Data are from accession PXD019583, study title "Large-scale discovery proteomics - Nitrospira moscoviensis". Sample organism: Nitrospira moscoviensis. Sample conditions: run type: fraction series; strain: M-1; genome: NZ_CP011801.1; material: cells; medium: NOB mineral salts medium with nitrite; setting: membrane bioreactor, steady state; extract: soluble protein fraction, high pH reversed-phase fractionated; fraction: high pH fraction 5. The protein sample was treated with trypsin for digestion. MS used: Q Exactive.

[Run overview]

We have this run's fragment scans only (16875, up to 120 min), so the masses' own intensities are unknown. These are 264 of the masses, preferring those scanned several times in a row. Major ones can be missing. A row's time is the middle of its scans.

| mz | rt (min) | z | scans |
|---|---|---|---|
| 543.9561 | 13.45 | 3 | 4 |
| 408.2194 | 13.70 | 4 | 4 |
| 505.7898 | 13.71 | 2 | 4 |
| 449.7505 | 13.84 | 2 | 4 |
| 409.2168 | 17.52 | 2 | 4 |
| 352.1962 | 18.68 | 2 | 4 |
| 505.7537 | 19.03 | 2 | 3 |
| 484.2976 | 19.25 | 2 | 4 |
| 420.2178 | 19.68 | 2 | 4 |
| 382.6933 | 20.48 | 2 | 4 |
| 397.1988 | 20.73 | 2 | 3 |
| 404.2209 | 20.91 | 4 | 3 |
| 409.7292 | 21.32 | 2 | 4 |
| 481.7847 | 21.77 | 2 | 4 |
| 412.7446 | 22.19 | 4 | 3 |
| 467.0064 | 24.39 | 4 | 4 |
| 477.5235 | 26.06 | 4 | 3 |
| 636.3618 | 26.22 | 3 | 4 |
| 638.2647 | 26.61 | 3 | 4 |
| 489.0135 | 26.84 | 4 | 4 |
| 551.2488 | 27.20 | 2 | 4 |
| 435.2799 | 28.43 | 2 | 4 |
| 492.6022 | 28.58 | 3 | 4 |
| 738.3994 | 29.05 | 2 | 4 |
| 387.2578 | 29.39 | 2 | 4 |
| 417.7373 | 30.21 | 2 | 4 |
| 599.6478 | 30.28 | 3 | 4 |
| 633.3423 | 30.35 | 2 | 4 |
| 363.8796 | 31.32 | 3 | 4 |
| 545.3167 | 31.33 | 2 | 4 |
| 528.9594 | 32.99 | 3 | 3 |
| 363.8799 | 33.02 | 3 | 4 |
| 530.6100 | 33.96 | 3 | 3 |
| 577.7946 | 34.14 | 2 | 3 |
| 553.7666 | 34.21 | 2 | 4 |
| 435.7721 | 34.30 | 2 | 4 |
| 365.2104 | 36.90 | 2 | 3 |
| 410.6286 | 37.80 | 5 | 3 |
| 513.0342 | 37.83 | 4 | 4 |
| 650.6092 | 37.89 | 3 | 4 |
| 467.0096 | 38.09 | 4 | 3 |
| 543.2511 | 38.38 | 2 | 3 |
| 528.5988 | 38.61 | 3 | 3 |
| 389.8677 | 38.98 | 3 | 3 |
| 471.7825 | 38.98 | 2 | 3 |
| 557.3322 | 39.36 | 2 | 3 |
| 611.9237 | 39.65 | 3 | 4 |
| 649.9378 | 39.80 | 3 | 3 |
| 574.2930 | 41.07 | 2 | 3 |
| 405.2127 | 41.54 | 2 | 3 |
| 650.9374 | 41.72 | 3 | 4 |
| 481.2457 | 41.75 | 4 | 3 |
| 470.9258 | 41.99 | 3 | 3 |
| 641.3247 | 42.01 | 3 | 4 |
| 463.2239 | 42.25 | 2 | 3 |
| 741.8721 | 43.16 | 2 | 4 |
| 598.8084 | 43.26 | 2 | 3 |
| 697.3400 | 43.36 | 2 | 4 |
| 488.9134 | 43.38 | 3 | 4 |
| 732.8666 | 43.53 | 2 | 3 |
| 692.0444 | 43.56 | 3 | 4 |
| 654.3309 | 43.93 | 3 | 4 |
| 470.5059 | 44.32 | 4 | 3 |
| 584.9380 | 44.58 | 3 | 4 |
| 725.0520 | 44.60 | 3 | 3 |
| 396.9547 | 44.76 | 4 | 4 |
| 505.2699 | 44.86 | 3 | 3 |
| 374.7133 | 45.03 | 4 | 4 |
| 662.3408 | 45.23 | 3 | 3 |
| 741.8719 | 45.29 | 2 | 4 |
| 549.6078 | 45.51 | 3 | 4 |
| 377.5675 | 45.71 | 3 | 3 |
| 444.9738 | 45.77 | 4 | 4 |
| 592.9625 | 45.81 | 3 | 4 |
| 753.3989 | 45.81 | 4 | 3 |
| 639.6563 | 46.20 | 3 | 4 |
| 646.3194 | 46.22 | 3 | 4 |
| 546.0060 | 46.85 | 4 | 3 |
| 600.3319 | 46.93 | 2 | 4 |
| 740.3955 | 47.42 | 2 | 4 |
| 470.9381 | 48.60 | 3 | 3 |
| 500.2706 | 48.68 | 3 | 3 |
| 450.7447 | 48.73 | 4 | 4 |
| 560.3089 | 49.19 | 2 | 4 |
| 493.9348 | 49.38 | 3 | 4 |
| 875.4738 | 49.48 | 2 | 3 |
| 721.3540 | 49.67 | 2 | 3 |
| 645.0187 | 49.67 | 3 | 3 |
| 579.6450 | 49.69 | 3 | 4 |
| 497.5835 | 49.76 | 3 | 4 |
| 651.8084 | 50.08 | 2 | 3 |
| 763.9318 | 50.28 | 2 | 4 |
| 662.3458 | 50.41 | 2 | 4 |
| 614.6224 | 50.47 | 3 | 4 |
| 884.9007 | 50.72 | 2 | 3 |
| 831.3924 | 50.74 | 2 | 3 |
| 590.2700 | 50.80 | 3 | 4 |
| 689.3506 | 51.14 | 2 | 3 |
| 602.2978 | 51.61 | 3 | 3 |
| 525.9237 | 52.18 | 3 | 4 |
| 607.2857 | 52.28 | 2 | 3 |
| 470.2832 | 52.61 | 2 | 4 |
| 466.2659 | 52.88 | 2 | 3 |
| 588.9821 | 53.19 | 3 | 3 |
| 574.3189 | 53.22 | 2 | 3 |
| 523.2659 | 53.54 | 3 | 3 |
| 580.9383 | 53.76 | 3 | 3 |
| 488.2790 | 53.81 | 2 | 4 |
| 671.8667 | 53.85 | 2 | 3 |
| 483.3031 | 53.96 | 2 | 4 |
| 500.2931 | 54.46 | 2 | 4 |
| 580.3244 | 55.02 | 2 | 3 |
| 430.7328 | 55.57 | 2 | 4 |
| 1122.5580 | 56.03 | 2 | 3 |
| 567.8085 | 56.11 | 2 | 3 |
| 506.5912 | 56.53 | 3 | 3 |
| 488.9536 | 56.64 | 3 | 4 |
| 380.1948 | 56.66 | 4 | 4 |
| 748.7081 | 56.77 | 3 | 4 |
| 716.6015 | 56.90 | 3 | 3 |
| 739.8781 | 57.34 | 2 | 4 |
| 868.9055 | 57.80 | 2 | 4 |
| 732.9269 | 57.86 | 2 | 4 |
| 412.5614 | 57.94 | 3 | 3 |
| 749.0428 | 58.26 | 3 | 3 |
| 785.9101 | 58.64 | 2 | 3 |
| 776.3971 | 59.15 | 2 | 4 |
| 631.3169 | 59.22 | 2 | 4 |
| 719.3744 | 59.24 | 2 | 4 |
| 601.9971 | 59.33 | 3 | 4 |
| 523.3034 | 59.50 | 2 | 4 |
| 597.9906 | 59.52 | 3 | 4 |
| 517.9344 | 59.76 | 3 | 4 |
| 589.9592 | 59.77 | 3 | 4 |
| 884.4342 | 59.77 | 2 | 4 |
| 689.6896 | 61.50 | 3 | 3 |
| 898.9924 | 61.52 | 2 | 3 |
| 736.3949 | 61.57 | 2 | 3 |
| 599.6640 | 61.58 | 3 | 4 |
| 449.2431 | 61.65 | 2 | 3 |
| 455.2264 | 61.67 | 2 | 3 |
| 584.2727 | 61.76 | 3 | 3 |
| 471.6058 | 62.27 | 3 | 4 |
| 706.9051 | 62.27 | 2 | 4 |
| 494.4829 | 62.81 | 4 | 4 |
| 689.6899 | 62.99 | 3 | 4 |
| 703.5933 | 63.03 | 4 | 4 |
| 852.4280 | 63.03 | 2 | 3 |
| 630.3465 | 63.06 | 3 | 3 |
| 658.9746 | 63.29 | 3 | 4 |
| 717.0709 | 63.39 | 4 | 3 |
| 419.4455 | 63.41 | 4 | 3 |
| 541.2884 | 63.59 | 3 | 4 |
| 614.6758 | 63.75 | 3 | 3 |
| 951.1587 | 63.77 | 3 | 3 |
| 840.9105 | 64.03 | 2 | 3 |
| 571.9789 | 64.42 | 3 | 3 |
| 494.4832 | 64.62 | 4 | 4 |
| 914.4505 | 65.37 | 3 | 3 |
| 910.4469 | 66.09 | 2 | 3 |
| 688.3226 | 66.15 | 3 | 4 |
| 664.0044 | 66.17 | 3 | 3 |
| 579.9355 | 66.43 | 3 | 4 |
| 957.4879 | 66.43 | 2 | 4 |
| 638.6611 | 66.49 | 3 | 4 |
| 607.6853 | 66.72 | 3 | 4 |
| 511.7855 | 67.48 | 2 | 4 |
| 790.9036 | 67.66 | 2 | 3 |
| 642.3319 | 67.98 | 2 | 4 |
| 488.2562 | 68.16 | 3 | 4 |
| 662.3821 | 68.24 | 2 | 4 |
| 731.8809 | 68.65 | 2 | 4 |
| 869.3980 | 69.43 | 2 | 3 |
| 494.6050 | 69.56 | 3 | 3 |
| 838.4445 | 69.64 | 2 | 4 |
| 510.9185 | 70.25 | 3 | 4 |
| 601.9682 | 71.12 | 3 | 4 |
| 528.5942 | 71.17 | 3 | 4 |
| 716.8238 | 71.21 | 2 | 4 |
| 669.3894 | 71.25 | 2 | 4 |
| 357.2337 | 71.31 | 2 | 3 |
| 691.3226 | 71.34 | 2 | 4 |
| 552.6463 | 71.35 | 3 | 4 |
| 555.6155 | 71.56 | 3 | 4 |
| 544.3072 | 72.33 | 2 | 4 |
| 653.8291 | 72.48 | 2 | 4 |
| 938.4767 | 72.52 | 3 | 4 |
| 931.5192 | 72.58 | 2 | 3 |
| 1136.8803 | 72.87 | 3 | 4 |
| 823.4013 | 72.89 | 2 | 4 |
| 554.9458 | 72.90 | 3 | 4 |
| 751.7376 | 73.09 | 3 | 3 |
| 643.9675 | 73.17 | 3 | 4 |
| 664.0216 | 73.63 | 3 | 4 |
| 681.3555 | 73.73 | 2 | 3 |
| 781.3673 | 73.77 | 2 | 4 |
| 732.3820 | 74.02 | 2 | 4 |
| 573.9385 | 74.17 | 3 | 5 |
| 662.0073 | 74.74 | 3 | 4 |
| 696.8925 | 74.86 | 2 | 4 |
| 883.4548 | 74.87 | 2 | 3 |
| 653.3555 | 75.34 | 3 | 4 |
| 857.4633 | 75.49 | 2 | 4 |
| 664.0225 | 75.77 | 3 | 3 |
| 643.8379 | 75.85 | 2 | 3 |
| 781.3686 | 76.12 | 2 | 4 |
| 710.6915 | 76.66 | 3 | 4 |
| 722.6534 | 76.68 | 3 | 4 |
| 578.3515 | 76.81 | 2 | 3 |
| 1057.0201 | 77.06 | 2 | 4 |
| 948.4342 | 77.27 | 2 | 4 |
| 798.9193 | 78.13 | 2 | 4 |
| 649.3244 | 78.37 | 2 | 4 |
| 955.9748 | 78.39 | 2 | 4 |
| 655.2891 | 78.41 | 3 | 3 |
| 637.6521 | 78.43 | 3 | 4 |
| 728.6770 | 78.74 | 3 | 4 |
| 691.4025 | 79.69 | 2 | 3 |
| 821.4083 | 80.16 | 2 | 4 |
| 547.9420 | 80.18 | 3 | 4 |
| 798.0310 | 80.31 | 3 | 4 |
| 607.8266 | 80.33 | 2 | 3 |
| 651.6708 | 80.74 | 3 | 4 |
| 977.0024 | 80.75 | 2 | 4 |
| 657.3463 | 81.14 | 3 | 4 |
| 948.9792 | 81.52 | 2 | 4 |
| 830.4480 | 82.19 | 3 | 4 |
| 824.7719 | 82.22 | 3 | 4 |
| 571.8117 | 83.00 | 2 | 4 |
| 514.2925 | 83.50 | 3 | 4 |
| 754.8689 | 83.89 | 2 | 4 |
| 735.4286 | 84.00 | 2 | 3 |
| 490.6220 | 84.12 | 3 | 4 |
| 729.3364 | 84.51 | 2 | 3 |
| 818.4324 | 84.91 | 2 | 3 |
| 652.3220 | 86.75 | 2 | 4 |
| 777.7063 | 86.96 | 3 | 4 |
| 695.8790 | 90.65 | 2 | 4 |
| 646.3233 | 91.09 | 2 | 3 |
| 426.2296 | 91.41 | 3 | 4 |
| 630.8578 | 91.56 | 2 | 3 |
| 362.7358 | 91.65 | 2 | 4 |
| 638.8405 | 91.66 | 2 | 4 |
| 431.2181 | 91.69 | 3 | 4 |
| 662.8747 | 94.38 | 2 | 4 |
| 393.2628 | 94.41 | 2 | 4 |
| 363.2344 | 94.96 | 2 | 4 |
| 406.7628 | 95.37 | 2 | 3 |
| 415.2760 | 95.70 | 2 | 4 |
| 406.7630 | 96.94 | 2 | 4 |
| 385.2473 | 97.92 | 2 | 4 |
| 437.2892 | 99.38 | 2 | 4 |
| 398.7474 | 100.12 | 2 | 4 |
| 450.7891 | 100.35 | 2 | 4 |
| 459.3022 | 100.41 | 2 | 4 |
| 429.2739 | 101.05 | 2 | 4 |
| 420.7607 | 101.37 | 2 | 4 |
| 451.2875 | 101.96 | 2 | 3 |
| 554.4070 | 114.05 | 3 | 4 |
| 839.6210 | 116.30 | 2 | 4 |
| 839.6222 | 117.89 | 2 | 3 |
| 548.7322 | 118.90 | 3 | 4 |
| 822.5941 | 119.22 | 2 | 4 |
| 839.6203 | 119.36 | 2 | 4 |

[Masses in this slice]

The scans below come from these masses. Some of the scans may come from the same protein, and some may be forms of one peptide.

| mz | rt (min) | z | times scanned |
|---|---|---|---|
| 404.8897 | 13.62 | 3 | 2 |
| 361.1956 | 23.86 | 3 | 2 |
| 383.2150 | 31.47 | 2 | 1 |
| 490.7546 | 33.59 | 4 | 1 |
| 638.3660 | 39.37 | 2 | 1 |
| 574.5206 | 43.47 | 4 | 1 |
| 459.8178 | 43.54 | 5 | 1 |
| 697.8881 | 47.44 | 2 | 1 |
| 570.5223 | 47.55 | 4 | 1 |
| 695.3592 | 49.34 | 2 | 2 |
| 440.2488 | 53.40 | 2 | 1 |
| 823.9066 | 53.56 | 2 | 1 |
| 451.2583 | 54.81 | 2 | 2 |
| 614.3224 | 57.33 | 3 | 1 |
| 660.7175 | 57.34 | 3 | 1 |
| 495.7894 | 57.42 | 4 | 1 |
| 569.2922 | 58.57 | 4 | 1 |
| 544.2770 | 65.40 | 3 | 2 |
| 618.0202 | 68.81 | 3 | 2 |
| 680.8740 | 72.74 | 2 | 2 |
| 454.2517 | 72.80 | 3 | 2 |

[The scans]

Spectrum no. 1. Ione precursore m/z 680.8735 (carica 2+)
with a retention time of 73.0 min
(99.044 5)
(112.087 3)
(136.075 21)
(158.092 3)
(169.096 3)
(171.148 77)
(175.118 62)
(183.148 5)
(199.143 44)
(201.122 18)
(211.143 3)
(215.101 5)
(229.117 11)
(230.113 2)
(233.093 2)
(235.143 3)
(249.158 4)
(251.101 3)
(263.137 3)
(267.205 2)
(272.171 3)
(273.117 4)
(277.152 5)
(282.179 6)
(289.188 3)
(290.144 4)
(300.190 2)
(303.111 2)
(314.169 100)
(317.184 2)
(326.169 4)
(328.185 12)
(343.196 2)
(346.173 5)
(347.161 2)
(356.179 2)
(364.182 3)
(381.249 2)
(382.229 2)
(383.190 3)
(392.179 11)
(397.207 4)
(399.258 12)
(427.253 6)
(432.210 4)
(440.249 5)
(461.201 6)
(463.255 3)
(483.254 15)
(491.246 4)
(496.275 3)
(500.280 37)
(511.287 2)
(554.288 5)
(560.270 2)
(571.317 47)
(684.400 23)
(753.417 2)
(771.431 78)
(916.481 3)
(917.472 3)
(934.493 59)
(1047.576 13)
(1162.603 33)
Peak annotations:
y1 175.12
y2 290.14
y4 500.28
y5 571.32
y6 684.40
y7 771.43
y8 934.49
y9 1047.58
y10 1162.60
b2 199.14
b3 314.17
b4 427.25
y1-NH3 158.09
y2-NH3 273.12
y4-NH3 483.25
y5-NH3 554.29
y7-H2O 753.42
y8-H2O 916.48
y8-NH3 917.47
a2 171.15
a4 399.26
AP internal 169.10
PI-CO internal 183.15
SI internal 201.12
PI internal 211.14
VD internal 215.10
DL internal 229.12
YS-H2O internal 233.09
LY-CO internal 249.16
YS internal 251.10
LY internal 277.15
IAP internal 282.18
PID internal 326.17
VDL internal 328.19
LYS-H2O internal 346.17
LYS internal 364.18
DLY internal 392.18
APID internal 397.21
VDLY internal 491.25
R-NH3 immonium 112.09
Y immonium 136.08
Hits:
- VVDLYSIAPIDR - 99%

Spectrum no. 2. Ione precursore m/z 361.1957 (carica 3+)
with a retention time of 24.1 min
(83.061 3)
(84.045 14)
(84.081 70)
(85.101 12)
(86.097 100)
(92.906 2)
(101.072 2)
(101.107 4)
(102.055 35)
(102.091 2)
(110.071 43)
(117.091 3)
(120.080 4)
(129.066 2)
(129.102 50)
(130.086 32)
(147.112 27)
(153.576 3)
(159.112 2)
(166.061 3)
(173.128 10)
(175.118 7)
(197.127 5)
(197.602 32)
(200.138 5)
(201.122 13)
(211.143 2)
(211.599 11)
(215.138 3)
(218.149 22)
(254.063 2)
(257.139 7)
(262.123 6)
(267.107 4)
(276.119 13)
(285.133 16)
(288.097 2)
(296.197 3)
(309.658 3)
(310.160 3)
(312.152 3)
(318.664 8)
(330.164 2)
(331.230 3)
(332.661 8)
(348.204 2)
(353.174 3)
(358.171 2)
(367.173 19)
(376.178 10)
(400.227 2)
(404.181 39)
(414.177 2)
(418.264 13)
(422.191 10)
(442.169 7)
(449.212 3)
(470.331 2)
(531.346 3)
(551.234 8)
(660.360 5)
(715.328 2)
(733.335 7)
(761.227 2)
Peak annotations:
y1 147.11
y2 218.15
y3 331.23
y4 418.26
y5 531.35
b2 285.13
b3 422.19
b3++ 211.60
b4 551.23
b4++ 276.12
b5++ 332.66
b6++ 376.18
y1-H2O 129.10
y1-NH3 130.09
y2-H2O 200.14
y2-NH3 201.12
b3-H2O 404.18
b6-H2O 733.34
b6-H2O++ 367.17
a2 257.14
HE internal 267.11
ELS-H2O internal 312.15
ELS internal 330.16
FHE internal 414.18
E-H2O immonium 84.05
K-NH3 immonium 84.08
L/I immonium 86.10
K immonium 101.11
E immonium 102.06
H immonium 110.07
F immonium 120.08
Hits:
- HFHELSLAK - 99%

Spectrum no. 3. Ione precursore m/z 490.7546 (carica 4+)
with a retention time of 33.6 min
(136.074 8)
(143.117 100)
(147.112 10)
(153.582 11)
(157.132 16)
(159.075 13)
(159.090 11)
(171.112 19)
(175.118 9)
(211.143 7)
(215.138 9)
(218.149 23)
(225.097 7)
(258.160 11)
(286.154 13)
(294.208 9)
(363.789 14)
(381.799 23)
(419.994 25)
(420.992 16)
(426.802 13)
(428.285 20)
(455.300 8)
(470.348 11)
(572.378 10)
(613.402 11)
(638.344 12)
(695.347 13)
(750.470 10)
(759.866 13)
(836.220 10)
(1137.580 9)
Peak annotations:
y1 147.11
y2 218.15
y4 428.29
y6 613.40
y7 750.47
y12++ 695.35
y13++ 759.87
b2 171.11
a2 143.12
SA internal 159.08
PL internal 211.14
HS internal 225.10
W immonium 159.09
Hits:
- GISAIEN[Deamidated]HSNWHGKPLAK - 50%
- GISAIENHSN[Deamidated]WHGKPLAK - 35%
- another sequence or form - 15%
Localization is not certain.

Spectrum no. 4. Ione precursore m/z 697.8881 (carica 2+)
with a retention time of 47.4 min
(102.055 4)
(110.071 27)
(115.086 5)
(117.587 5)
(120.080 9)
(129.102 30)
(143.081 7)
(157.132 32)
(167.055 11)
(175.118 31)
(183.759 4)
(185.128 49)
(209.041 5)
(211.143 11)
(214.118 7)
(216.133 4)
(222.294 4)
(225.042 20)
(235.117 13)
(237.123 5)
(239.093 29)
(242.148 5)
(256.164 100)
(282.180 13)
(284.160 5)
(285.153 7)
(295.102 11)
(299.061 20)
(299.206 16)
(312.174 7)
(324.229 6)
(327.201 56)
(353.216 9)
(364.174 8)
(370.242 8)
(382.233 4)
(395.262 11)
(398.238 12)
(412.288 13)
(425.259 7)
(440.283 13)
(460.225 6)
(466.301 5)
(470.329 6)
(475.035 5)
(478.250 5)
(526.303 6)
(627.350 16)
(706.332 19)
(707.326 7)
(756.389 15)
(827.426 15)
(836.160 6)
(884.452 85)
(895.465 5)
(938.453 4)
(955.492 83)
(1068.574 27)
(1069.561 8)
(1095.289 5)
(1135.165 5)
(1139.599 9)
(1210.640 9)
Peak annotations:
y1 175.12
y2 312.17
y3 425.26
y4 526.30
y5 627.35
y6 756.39
y7 827.43
y8 884.45
y9 955.49
y9++ 478.25
y10 1068.57
y11 1139.60
y12 1210.64
b2 185.13
b3 256.16
b4 327.20
b5 440.28
y9-NH3 938.45
a2 157.13
a4 299.21
a5 412.29
AA-CO internal 115.09
AA internal 143.08
LAG internal 242.15
E immonium 102.06
H immonium 110.07
Hits:
- ALAALAGAETTLHR - 99%

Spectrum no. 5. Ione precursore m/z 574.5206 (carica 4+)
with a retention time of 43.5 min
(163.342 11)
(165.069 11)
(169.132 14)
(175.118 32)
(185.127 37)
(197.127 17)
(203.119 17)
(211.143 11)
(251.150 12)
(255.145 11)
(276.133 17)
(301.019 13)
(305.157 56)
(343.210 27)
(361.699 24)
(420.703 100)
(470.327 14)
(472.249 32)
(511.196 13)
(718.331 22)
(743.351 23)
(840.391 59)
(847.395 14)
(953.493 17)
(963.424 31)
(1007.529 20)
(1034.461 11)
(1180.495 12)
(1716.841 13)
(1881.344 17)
Peak annotations:
y1 175.12
y3 343.21
y4 472.25
y5++ 305.16
y6++ 361.70
y9 1007.53
y2-NH3 255.15
Hits:
- M[Oxidation]QGYFHGTGHGVGLDIHEAPR - 90%

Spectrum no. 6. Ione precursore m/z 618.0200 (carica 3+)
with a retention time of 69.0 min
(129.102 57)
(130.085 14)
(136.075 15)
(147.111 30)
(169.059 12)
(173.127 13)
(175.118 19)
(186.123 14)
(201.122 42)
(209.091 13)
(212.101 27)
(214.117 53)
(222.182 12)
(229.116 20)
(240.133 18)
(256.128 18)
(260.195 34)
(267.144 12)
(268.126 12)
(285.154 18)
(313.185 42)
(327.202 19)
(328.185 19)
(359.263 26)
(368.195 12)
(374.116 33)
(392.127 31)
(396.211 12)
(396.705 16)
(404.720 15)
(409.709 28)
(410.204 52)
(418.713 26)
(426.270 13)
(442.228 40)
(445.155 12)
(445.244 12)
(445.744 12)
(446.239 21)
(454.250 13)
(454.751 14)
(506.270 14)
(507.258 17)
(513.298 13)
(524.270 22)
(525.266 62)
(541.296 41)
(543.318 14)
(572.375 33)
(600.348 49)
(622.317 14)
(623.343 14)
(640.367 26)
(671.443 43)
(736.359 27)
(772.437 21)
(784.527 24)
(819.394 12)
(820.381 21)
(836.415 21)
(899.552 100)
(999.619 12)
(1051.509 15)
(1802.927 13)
Peak annotations:
y1 147.11
y2 260.20
y3 359.26
y5 572.38
y6 671.44
y7 784.53
y8 899.55
b3 285.15
y1-H2O 129.10
y1-NH3 130.09
b2-NH3 169.06
b3-H2O 267.14
b3-NH3 268.13
b5-NH3 525.27
b6-NH3 622.32
b7-NH3 736.36
b7-H2O++ 368.20
b8-H2O 836.42
b8-H2O++ 418.71
b10-NH3 1051.51
VNV internal 313.19
IVN internal 327.20
VDI internal 328.19
IVNV internal 426.27
DIVN internal 442.23
Hits:
- QGVKEPNTVDIVNVVLK - 99%

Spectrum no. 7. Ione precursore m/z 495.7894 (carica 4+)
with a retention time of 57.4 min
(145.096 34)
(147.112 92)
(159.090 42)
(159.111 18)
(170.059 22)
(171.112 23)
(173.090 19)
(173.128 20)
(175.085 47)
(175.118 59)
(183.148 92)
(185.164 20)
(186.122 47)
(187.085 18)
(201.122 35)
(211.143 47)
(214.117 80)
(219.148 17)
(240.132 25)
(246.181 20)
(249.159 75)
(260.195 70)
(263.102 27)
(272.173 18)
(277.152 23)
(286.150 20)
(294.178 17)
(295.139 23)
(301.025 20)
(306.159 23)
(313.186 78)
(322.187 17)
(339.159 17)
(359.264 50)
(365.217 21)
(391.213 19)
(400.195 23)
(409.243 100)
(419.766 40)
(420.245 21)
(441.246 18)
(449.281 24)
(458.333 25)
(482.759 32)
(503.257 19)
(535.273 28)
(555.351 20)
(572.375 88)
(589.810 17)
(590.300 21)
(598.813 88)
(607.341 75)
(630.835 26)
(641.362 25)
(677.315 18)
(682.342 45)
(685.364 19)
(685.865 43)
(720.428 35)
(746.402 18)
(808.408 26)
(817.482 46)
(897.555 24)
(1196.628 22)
Against scan 6, the neutral mass is about 128.09 Da heavier. The peaks in common include scan 6's y1, y2, y3 and y5.
Peak annotations:
y1 147.11
y2 260.20
y3 359.26
y4 458.33
y5 572.38
b8++ 441.25
b11 1196.63
b11++ 598.81
y5-NH3 555.35
b2-NH3 240.13
b9-H2O++ 482.76
b11-H2O++ 589.81
b11-NH3++ 590.30
VNV internal 313.19
Hits:
- KQGVKEPNTVDIVNVVLK - 90%
Probable second peptide in the scan: VHYHGTLIDGTVFDSSVK, 4+, precursor 494.50. Ions: y2 246.18, b3 400.20, y4 420.25, y5 535.27, y6 682.34, b7 808.41

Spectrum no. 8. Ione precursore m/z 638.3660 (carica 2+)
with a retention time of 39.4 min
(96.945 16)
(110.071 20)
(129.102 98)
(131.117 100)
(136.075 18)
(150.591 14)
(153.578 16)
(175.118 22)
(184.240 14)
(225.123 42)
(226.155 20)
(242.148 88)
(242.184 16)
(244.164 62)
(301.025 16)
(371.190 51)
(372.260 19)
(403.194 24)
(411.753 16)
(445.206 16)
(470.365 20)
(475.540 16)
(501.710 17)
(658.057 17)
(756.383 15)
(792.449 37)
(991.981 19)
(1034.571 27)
Peak annotations:
y2 244.16
y3 372.26
y7 792.45
y9 1034.57
b2 242.15
b3 371.19
y1-H2O 129.10
y2-H2O 226.16
b2-NH3 225.12
LK internal 242.18
Y immonium 136.08
Hits:
- LQELGYSLKPK - 99%

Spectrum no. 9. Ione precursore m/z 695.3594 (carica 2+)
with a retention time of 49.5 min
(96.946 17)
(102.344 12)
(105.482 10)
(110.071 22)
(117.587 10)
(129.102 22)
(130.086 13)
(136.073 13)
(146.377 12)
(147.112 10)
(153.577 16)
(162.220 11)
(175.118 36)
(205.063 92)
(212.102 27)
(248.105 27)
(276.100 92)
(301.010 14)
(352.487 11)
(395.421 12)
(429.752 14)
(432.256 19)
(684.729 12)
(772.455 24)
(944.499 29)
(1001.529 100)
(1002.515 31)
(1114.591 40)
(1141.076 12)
Peak annotations:
y1 175.12
y4 432.26
y7 772.46
y9 944.50
y10 1001.53
b2 205.06
b3 276.10
b3-CH4SO 212.10
a3 248.11
Hits:
- M[Oxidation]GAIGGDIVQGVTR - 99%

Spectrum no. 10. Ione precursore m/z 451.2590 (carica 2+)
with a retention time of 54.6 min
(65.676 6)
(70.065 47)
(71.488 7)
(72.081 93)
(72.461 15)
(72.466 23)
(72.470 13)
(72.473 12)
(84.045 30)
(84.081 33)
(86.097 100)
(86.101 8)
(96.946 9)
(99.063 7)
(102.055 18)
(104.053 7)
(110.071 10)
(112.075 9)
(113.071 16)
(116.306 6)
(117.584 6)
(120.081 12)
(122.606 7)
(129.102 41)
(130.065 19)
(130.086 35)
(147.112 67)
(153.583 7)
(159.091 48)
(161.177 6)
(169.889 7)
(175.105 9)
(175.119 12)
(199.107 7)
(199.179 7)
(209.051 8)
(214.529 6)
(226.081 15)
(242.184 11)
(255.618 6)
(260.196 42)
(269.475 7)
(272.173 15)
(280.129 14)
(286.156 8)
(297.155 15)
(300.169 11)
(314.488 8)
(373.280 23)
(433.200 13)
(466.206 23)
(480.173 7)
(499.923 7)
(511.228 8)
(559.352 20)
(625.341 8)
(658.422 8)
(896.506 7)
Peak annotations:
y1 147.11
y2 260.20
y3 373.28
y4 559.35
y5 658.42
y1-H2O 129.10
y1-NH3 130.09
y2-H2O 242.18
b2-H2O 226.08
b4-H2O 511.23
a1 102.06
WL-CO internal 272.17
VW internal 286.16
WL internal 300.17
V immonium 72.08
E-H2O immonium 84.05
K-NH3 immonium 84.08
L/I immonium 86.10
W immonium 159.09
Hits:
- ENVWLLK - 99%

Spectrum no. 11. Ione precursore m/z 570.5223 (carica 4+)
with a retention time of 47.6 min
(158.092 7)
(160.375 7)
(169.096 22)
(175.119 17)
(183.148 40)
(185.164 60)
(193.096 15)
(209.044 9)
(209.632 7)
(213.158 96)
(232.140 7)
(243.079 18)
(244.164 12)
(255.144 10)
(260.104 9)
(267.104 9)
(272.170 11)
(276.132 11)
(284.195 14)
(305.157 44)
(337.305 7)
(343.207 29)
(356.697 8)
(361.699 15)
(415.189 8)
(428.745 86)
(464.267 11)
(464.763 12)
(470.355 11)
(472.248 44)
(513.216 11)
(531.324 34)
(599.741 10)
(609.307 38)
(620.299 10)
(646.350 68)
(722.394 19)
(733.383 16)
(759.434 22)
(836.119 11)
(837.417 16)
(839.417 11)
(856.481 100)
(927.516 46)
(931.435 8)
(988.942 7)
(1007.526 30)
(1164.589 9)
Relative to scan 5, this peptide measures about 15.99 Da lighter. Recurring here: that scan's y1, y3, y4, y5++, y6++ and y9.
Peak annotations:
y1 175.12
y2 272.17
y3 343.21
y4 472.25
y5 609.31
y5++ 305.16
y6 722.39
y6++ 361.70
y7 837.42
y9 1007.53
b2 260.10
y1-NH3 158.09
y2-NH3 255.14
b2-NH3 243.08
Hits:
- MQGYFHGTGHGVGLDIHEAPR - 90%
Probable second peptide in the scan: VLAPIDGTVVR, 2+, precursor 570.34. Ions: b2 213.16, b3 284.20, y5 531.32, y6 646.35, y7 759.43, y8 856.48, y9 927.52

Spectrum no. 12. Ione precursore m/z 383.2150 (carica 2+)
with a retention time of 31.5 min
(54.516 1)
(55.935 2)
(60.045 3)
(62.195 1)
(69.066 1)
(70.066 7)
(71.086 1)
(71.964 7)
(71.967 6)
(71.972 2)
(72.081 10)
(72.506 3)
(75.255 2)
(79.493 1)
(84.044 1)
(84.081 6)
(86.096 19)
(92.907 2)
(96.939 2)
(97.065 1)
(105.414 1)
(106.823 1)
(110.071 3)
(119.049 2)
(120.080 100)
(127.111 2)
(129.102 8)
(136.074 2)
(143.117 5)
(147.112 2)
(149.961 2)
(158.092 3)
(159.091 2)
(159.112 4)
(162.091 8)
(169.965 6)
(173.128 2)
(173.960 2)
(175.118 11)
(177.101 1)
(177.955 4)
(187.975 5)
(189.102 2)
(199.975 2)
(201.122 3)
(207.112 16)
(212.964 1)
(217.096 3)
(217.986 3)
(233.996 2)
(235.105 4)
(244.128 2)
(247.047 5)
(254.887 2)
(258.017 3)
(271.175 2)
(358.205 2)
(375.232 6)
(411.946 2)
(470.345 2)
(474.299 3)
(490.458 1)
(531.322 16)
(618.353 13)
Peak annotations:
y1 175.12
y3 375.23
y4 474.30
y5 531.32
y6 618.35
b2 235.11
y1-NH3 158.09
y2-NH3 271.18
y3-NH3 358.21
b2-H2O 217.10
a2 207.11
SL-CO internal 173.13
SL internal 201.12
SGV internal 244.13
S immonium 60.05
V immonium 72.08
L/I immonium 86.10
F immonium 120.08
Hits:
- FSGVSLR - 99%

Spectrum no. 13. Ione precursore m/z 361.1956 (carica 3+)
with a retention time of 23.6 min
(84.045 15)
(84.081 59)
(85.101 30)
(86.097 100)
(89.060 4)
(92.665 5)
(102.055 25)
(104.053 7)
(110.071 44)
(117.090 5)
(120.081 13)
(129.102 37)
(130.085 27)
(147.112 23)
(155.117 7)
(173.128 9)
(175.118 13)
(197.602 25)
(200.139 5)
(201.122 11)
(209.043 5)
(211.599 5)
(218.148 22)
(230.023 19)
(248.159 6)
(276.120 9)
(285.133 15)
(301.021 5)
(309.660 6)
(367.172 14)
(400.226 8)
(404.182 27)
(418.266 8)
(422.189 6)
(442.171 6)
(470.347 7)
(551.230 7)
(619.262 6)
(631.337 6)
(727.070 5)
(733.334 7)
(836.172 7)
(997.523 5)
The same precursor as scan 2 and at about the same time. Shared peaks include that scan's b2, b3, b3++, b4, b4++, y1, y2 and y4.
Peak annotations:
y1 147.11
y2 218.15
y4 418.27
b2 285.13
b3 422.19
b3++ 211.60
b4 551.23
b4++ 276.12
y1-H2O 129.10
y1-NH3 130.09
y2-H2O 200.14
y2-NH3 201.12
b3-H2O 404.18
b6-H2O 733.33
b6-H2O++ 367.17
E-H2O immonium 84.05
K-NH3 immonium 84.08
L/I immonium 86.10
E immonium 102.06
H immonium 110.07
F immonium 120.08
Hits:
- HFHELSLAK - 99%

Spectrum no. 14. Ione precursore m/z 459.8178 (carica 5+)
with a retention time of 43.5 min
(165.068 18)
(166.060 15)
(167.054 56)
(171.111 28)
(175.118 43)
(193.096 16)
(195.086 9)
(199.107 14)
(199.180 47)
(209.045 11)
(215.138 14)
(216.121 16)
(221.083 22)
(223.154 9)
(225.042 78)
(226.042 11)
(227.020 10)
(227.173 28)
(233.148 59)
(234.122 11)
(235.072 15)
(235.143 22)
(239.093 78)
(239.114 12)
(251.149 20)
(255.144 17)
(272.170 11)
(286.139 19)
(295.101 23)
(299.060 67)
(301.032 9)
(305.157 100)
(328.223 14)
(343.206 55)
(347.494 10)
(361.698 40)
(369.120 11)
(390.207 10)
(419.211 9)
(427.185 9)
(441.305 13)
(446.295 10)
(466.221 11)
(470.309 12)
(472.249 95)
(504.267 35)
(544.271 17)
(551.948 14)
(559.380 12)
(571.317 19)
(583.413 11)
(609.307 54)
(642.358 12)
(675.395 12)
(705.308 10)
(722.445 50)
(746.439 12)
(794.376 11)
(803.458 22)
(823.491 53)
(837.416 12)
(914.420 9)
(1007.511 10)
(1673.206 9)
The same neutral mass as scan 5, in a different charge state and at about the same time. Shared peaks include scan 5's y1, y3, y4, y5++, y6++ and y9.
Peak annotations:
y1 175.12
y2 272.17
y3 343.21
y4 472.25
y5 609.31
y5++ 305.16
y6++ 361.70
y7 837.42
y7++ 419.21
y9 1007.51
y9++ 504.27
y2-NH3 255.14
GLD internal 286.14
Hits:
- M[Oxidation]QGYFHGTGHGVGLDIHEAPR - 90%
Probable second peptide in the scan: PTYISLVK, 2+, precursor 460.77. Ions: b2 199.11, y4 446.30, y5 559.38, y6 722.45, y7 823.49

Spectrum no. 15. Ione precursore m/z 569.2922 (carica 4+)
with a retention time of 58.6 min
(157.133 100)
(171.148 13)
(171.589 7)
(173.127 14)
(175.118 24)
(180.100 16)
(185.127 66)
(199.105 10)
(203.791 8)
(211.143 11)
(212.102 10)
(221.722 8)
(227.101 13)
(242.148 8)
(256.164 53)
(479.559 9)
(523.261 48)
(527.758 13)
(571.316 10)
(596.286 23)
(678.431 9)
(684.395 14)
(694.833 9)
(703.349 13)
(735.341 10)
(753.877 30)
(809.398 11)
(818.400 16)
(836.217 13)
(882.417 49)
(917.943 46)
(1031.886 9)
Against scan 4, this peptide measures about 879.38 Da heavier. The peaks in common include scan 4's b2, b3 and y1. Shifted by that mass, divided by the ion's charge: scan 4's y9++ to 917.94 (y17++ here).
Peak annotations:
y1 175.12
y5 523.26
y7 735.34
y9++ 527.76
y10++ 596.29
y12++ 703.35
y13++ 753.88
y14++ 818.40
y16++ 882.42
y17++ 917.94
b2 185.13
b3 256.16
y12-NH3++ 694.83
y14-H2O++ 809.40
a2 157.13
LAG internal 242.15
Hits:
- ALAALAGAETTLHRYPDGGAYR - 99%

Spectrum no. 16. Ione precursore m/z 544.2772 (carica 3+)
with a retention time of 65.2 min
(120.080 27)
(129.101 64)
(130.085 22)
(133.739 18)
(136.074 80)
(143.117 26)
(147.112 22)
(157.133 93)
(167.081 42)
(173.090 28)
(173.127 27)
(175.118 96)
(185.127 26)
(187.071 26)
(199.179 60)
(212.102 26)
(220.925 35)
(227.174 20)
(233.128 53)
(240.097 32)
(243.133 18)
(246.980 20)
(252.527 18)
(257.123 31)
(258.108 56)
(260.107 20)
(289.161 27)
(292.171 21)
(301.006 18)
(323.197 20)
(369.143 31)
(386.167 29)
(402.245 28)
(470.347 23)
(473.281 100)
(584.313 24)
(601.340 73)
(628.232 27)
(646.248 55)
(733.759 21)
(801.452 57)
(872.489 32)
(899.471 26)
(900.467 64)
Peak annotations:
y1 175.12
y2 289.16
y3 402.25
y4 473.28
y5 601.34
y7 801.45
y8 872.49
b5 646.25
y5-NH3 584.31
b5-H2O 628.23
EQQ internal 386.17
Hits:
- EMEQQIASLQALNR - 99%

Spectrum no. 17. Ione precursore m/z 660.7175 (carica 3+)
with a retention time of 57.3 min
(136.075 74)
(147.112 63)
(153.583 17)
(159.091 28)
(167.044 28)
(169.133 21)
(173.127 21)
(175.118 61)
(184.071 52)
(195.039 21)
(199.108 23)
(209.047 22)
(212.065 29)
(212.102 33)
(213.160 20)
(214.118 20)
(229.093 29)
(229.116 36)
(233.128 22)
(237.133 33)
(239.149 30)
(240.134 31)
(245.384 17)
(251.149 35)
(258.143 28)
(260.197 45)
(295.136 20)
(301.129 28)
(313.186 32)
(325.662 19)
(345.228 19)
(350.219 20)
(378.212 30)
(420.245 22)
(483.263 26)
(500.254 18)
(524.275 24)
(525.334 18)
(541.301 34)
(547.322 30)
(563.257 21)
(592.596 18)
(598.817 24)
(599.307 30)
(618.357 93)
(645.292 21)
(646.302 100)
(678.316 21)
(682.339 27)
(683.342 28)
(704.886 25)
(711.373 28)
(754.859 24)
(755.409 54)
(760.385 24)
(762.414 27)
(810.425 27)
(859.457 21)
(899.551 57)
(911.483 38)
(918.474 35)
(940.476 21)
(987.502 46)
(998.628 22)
Same neutral mass as scan 7, in a different charge state and at about the same time. The peaks in common include that scan's b11++, y1 and y2.
Peak annotations:
y1 147.11
y2 260.20
y8 899.55
y9 998.63
b10++ 541.30
b11++ 598.82
b13++ 704.89
b2-H2O 239.15
b2-NH3 240.13
b9-NH3++ 483.26
Hits:
- KQGVKEPNTVDIVNVVLK - 90%

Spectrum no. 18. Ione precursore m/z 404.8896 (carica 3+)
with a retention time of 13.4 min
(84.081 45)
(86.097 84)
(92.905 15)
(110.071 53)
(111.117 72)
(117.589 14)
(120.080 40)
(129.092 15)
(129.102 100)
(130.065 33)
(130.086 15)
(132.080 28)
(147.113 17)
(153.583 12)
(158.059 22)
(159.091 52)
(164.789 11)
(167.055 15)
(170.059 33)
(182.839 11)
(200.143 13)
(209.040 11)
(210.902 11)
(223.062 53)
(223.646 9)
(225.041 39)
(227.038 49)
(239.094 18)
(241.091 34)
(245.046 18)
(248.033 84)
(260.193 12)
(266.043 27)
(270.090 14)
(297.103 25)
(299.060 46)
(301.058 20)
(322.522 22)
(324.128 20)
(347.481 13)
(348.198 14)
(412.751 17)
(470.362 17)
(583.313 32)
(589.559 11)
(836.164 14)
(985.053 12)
Peak annotations: no assignments
Hits: unassigned

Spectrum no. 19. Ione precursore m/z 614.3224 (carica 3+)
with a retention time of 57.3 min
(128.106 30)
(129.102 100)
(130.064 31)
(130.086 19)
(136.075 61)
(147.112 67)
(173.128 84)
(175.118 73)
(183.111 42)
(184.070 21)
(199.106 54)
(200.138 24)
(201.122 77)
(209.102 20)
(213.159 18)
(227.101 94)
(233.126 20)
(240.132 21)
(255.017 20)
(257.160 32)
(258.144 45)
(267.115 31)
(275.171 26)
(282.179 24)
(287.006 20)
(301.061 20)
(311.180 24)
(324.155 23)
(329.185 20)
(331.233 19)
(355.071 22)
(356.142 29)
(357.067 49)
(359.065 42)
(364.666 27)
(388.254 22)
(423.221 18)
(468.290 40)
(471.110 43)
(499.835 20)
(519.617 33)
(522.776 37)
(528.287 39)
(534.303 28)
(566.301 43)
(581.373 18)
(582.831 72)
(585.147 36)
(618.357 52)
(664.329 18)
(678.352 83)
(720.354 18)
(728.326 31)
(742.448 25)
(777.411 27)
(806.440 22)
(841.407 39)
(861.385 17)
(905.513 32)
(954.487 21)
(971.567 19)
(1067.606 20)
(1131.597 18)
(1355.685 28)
Peak annotations:
y1 147.11
y3 331.23
y4 468.29
y5 581.37
y12 1355.69
y12++ 678.35
b2 201.12
y1-H2O 129.10
y1-NH3 130.09
b2-H2O 183.11
b3-H2O 282.18
a2 173.13
TVG-H2O internal 240.13
TVG internal 258.14
PEE internal 356.14
Hits:
- VTVGQPEENSAFLHALK at M+1 - 90%

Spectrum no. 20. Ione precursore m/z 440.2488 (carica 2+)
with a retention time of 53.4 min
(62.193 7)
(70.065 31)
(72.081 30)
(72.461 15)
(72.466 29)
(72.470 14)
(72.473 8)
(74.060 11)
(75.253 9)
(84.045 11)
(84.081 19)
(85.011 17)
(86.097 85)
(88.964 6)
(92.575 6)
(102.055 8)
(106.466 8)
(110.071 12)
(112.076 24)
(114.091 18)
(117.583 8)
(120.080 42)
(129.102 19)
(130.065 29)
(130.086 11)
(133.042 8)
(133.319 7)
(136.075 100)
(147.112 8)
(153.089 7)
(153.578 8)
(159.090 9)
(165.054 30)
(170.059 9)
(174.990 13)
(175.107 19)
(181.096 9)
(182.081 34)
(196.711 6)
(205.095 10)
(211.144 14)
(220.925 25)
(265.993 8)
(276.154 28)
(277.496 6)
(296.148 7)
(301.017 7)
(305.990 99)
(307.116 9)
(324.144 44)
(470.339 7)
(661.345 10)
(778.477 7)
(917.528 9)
Peak annotations: no assignments
Hits: unknown

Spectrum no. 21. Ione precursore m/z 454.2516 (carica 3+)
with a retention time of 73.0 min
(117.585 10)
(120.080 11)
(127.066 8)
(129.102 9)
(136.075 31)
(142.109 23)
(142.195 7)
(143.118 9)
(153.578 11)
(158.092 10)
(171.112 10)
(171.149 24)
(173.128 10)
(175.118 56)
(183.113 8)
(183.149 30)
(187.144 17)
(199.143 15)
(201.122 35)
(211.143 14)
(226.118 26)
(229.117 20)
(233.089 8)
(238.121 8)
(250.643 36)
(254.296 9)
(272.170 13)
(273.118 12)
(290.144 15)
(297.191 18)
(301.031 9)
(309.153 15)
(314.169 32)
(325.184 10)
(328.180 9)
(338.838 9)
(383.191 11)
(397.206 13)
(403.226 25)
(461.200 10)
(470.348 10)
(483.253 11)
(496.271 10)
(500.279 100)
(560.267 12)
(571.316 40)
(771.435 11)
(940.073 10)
Same neutral mass as scan 1, in a different charge state and at about the same time. Shared peaks include that scan's b2, b3, y1, y2, y4, y5 and y7.
Peak annotations:
y1 175.12
y2 290.14
y3 403.23
y4 500.28
y4++ 250.64
y5 571.32
y7 771.44
b2 199.14
b3 314.17
y1-NH3 158.09
y2-NH3 273.12
y4-NH3 483.25
a2 171.15
SI-CO internal 173.13
SI-H2O internal 183.11
PI-CO internal 183.15
SI internal 201.12
PI internal 211.14
DL internal 229.12
APID internal 397.21
Y immonium 136.08
Hits:
- VVDLYSIAPIDR - 99%

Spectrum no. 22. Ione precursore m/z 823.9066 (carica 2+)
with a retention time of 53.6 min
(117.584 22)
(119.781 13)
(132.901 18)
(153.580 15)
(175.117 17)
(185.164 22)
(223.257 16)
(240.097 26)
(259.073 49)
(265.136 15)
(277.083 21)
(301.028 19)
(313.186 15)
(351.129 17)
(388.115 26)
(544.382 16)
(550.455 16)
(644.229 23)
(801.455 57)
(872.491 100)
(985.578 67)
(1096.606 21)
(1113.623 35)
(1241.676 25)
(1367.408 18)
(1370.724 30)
Against scan 16, the neutral mass is about 15.99 Da heavier. Shared peaks include scan 16's y1, y7 and y8.
Peak annotations:
y1 175.12
y7 801.46
y8 872.49
y9 985.58
y10 1113.62
y11 1241.68
y12 1370.72
b2 277.08
y10-NH3 1096.61
b2-H2O 259.07
b3-H2O 388.12
b5-H2O 644.23
QIA internal 313.19
Hits:
- EM[Oxidation]EQQIASLQALNR - 99%

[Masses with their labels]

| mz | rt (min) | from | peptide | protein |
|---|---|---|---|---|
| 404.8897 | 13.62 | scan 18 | no label | - |
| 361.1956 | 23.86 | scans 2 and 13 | HFHELSLAK | tpm |
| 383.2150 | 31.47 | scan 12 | FSGVSLR | Putative NAD-dependent epimerase/dehydratase (A0A0K2GFZ6) |
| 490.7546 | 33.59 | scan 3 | GISAIEN[Deamidated]HSNWHGKPLAK (site uncertain) | Tktl |
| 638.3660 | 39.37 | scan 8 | LQELGYSLKPK | pepP |
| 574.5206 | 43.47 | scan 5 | M[Oxidation]QGYFHGTGHGVGLDIHEAPR | pepP |
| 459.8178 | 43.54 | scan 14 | M[Oxidation]QGYFHGTGHGVGLDIHEAPR | pepP |
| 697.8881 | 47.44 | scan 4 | ALAALAGAETTLHR | hisC |
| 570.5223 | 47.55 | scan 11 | MQGYFHGTGHGVGLDIHEAPR | pepP |
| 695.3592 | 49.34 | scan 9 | M[Oxidation]GAIGGDIVQGVTR | Putative NAD-dependent epimerase/dehydratase (A0A0K2GFZ6) |
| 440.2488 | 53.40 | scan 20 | no label | - |
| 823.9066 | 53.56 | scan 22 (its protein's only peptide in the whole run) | EM[Oxidation]EQQIASLQALNR | Uncharacterized protein (A0A0K2GBX7) (rests on one peptide) |
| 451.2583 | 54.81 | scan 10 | ENVWLLK | tpm |
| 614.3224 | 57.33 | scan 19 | VTVGQPEENSAFLHALK at M+1 | hisC |
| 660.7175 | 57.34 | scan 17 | KQGVKEPNTVDIVNVVLK | pepP |
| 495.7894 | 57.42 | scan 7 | KQGVKEPNTVDIVNVVLK | pepP |
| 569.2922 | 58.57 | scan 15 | ALAALAGAETTLHRYPDGGAYR | hisC |
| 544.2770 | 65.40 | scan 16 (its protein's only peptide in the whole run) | EMEQQIASLQALNR | Uncharacterized protein (A0A0K2GBX7) (rests on one peptide) |
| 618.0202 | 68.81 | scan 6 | QGVKEPNTVDIVNVVLK | pepP |
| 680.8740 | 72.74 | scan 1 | VVDLYSIAPIDR | Tktl |
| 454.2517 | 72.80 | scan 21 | VVDLYSIAPIDR | Tktl |

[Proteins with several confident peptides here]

- Scans 1, 3 and 21: 2 peptides of Transketolase (Tktl, A0A0K2GG43). These scans cover residues 249-266 and 532-543 of its 621 residues.
- Scans 2, 10 and 13: 2 peptides of Thiopurine S-methyltransferase (tpm, A0A0K2GB89). These scans cover residues 29-37 and 204-210 of its 212 residues.
- Scans 4, 15 and 19: 3 peptides of Histidinol-phosphate aminotransferase (hisC, A0A0K2G736). These scans cover residues 49-70 and 338-354 of its 358 residues.
- Scans 5, 6, 7, 8, 11, 14 and 17: 4 peptides of Xaa-Pro aminopeptidase (pepP, A0A0K2GFL6). These scans cover residues 80-97, 118-128 and 309-329 of its 383 residues.
- Scans 9 and 12: 2 peptides of Putative NAD-dependent epimerase/dehydratase (NITMOv2_3486, A0A0K2GFZ6). These scans cover residues 160-166 and 264-277 of its 335 residues.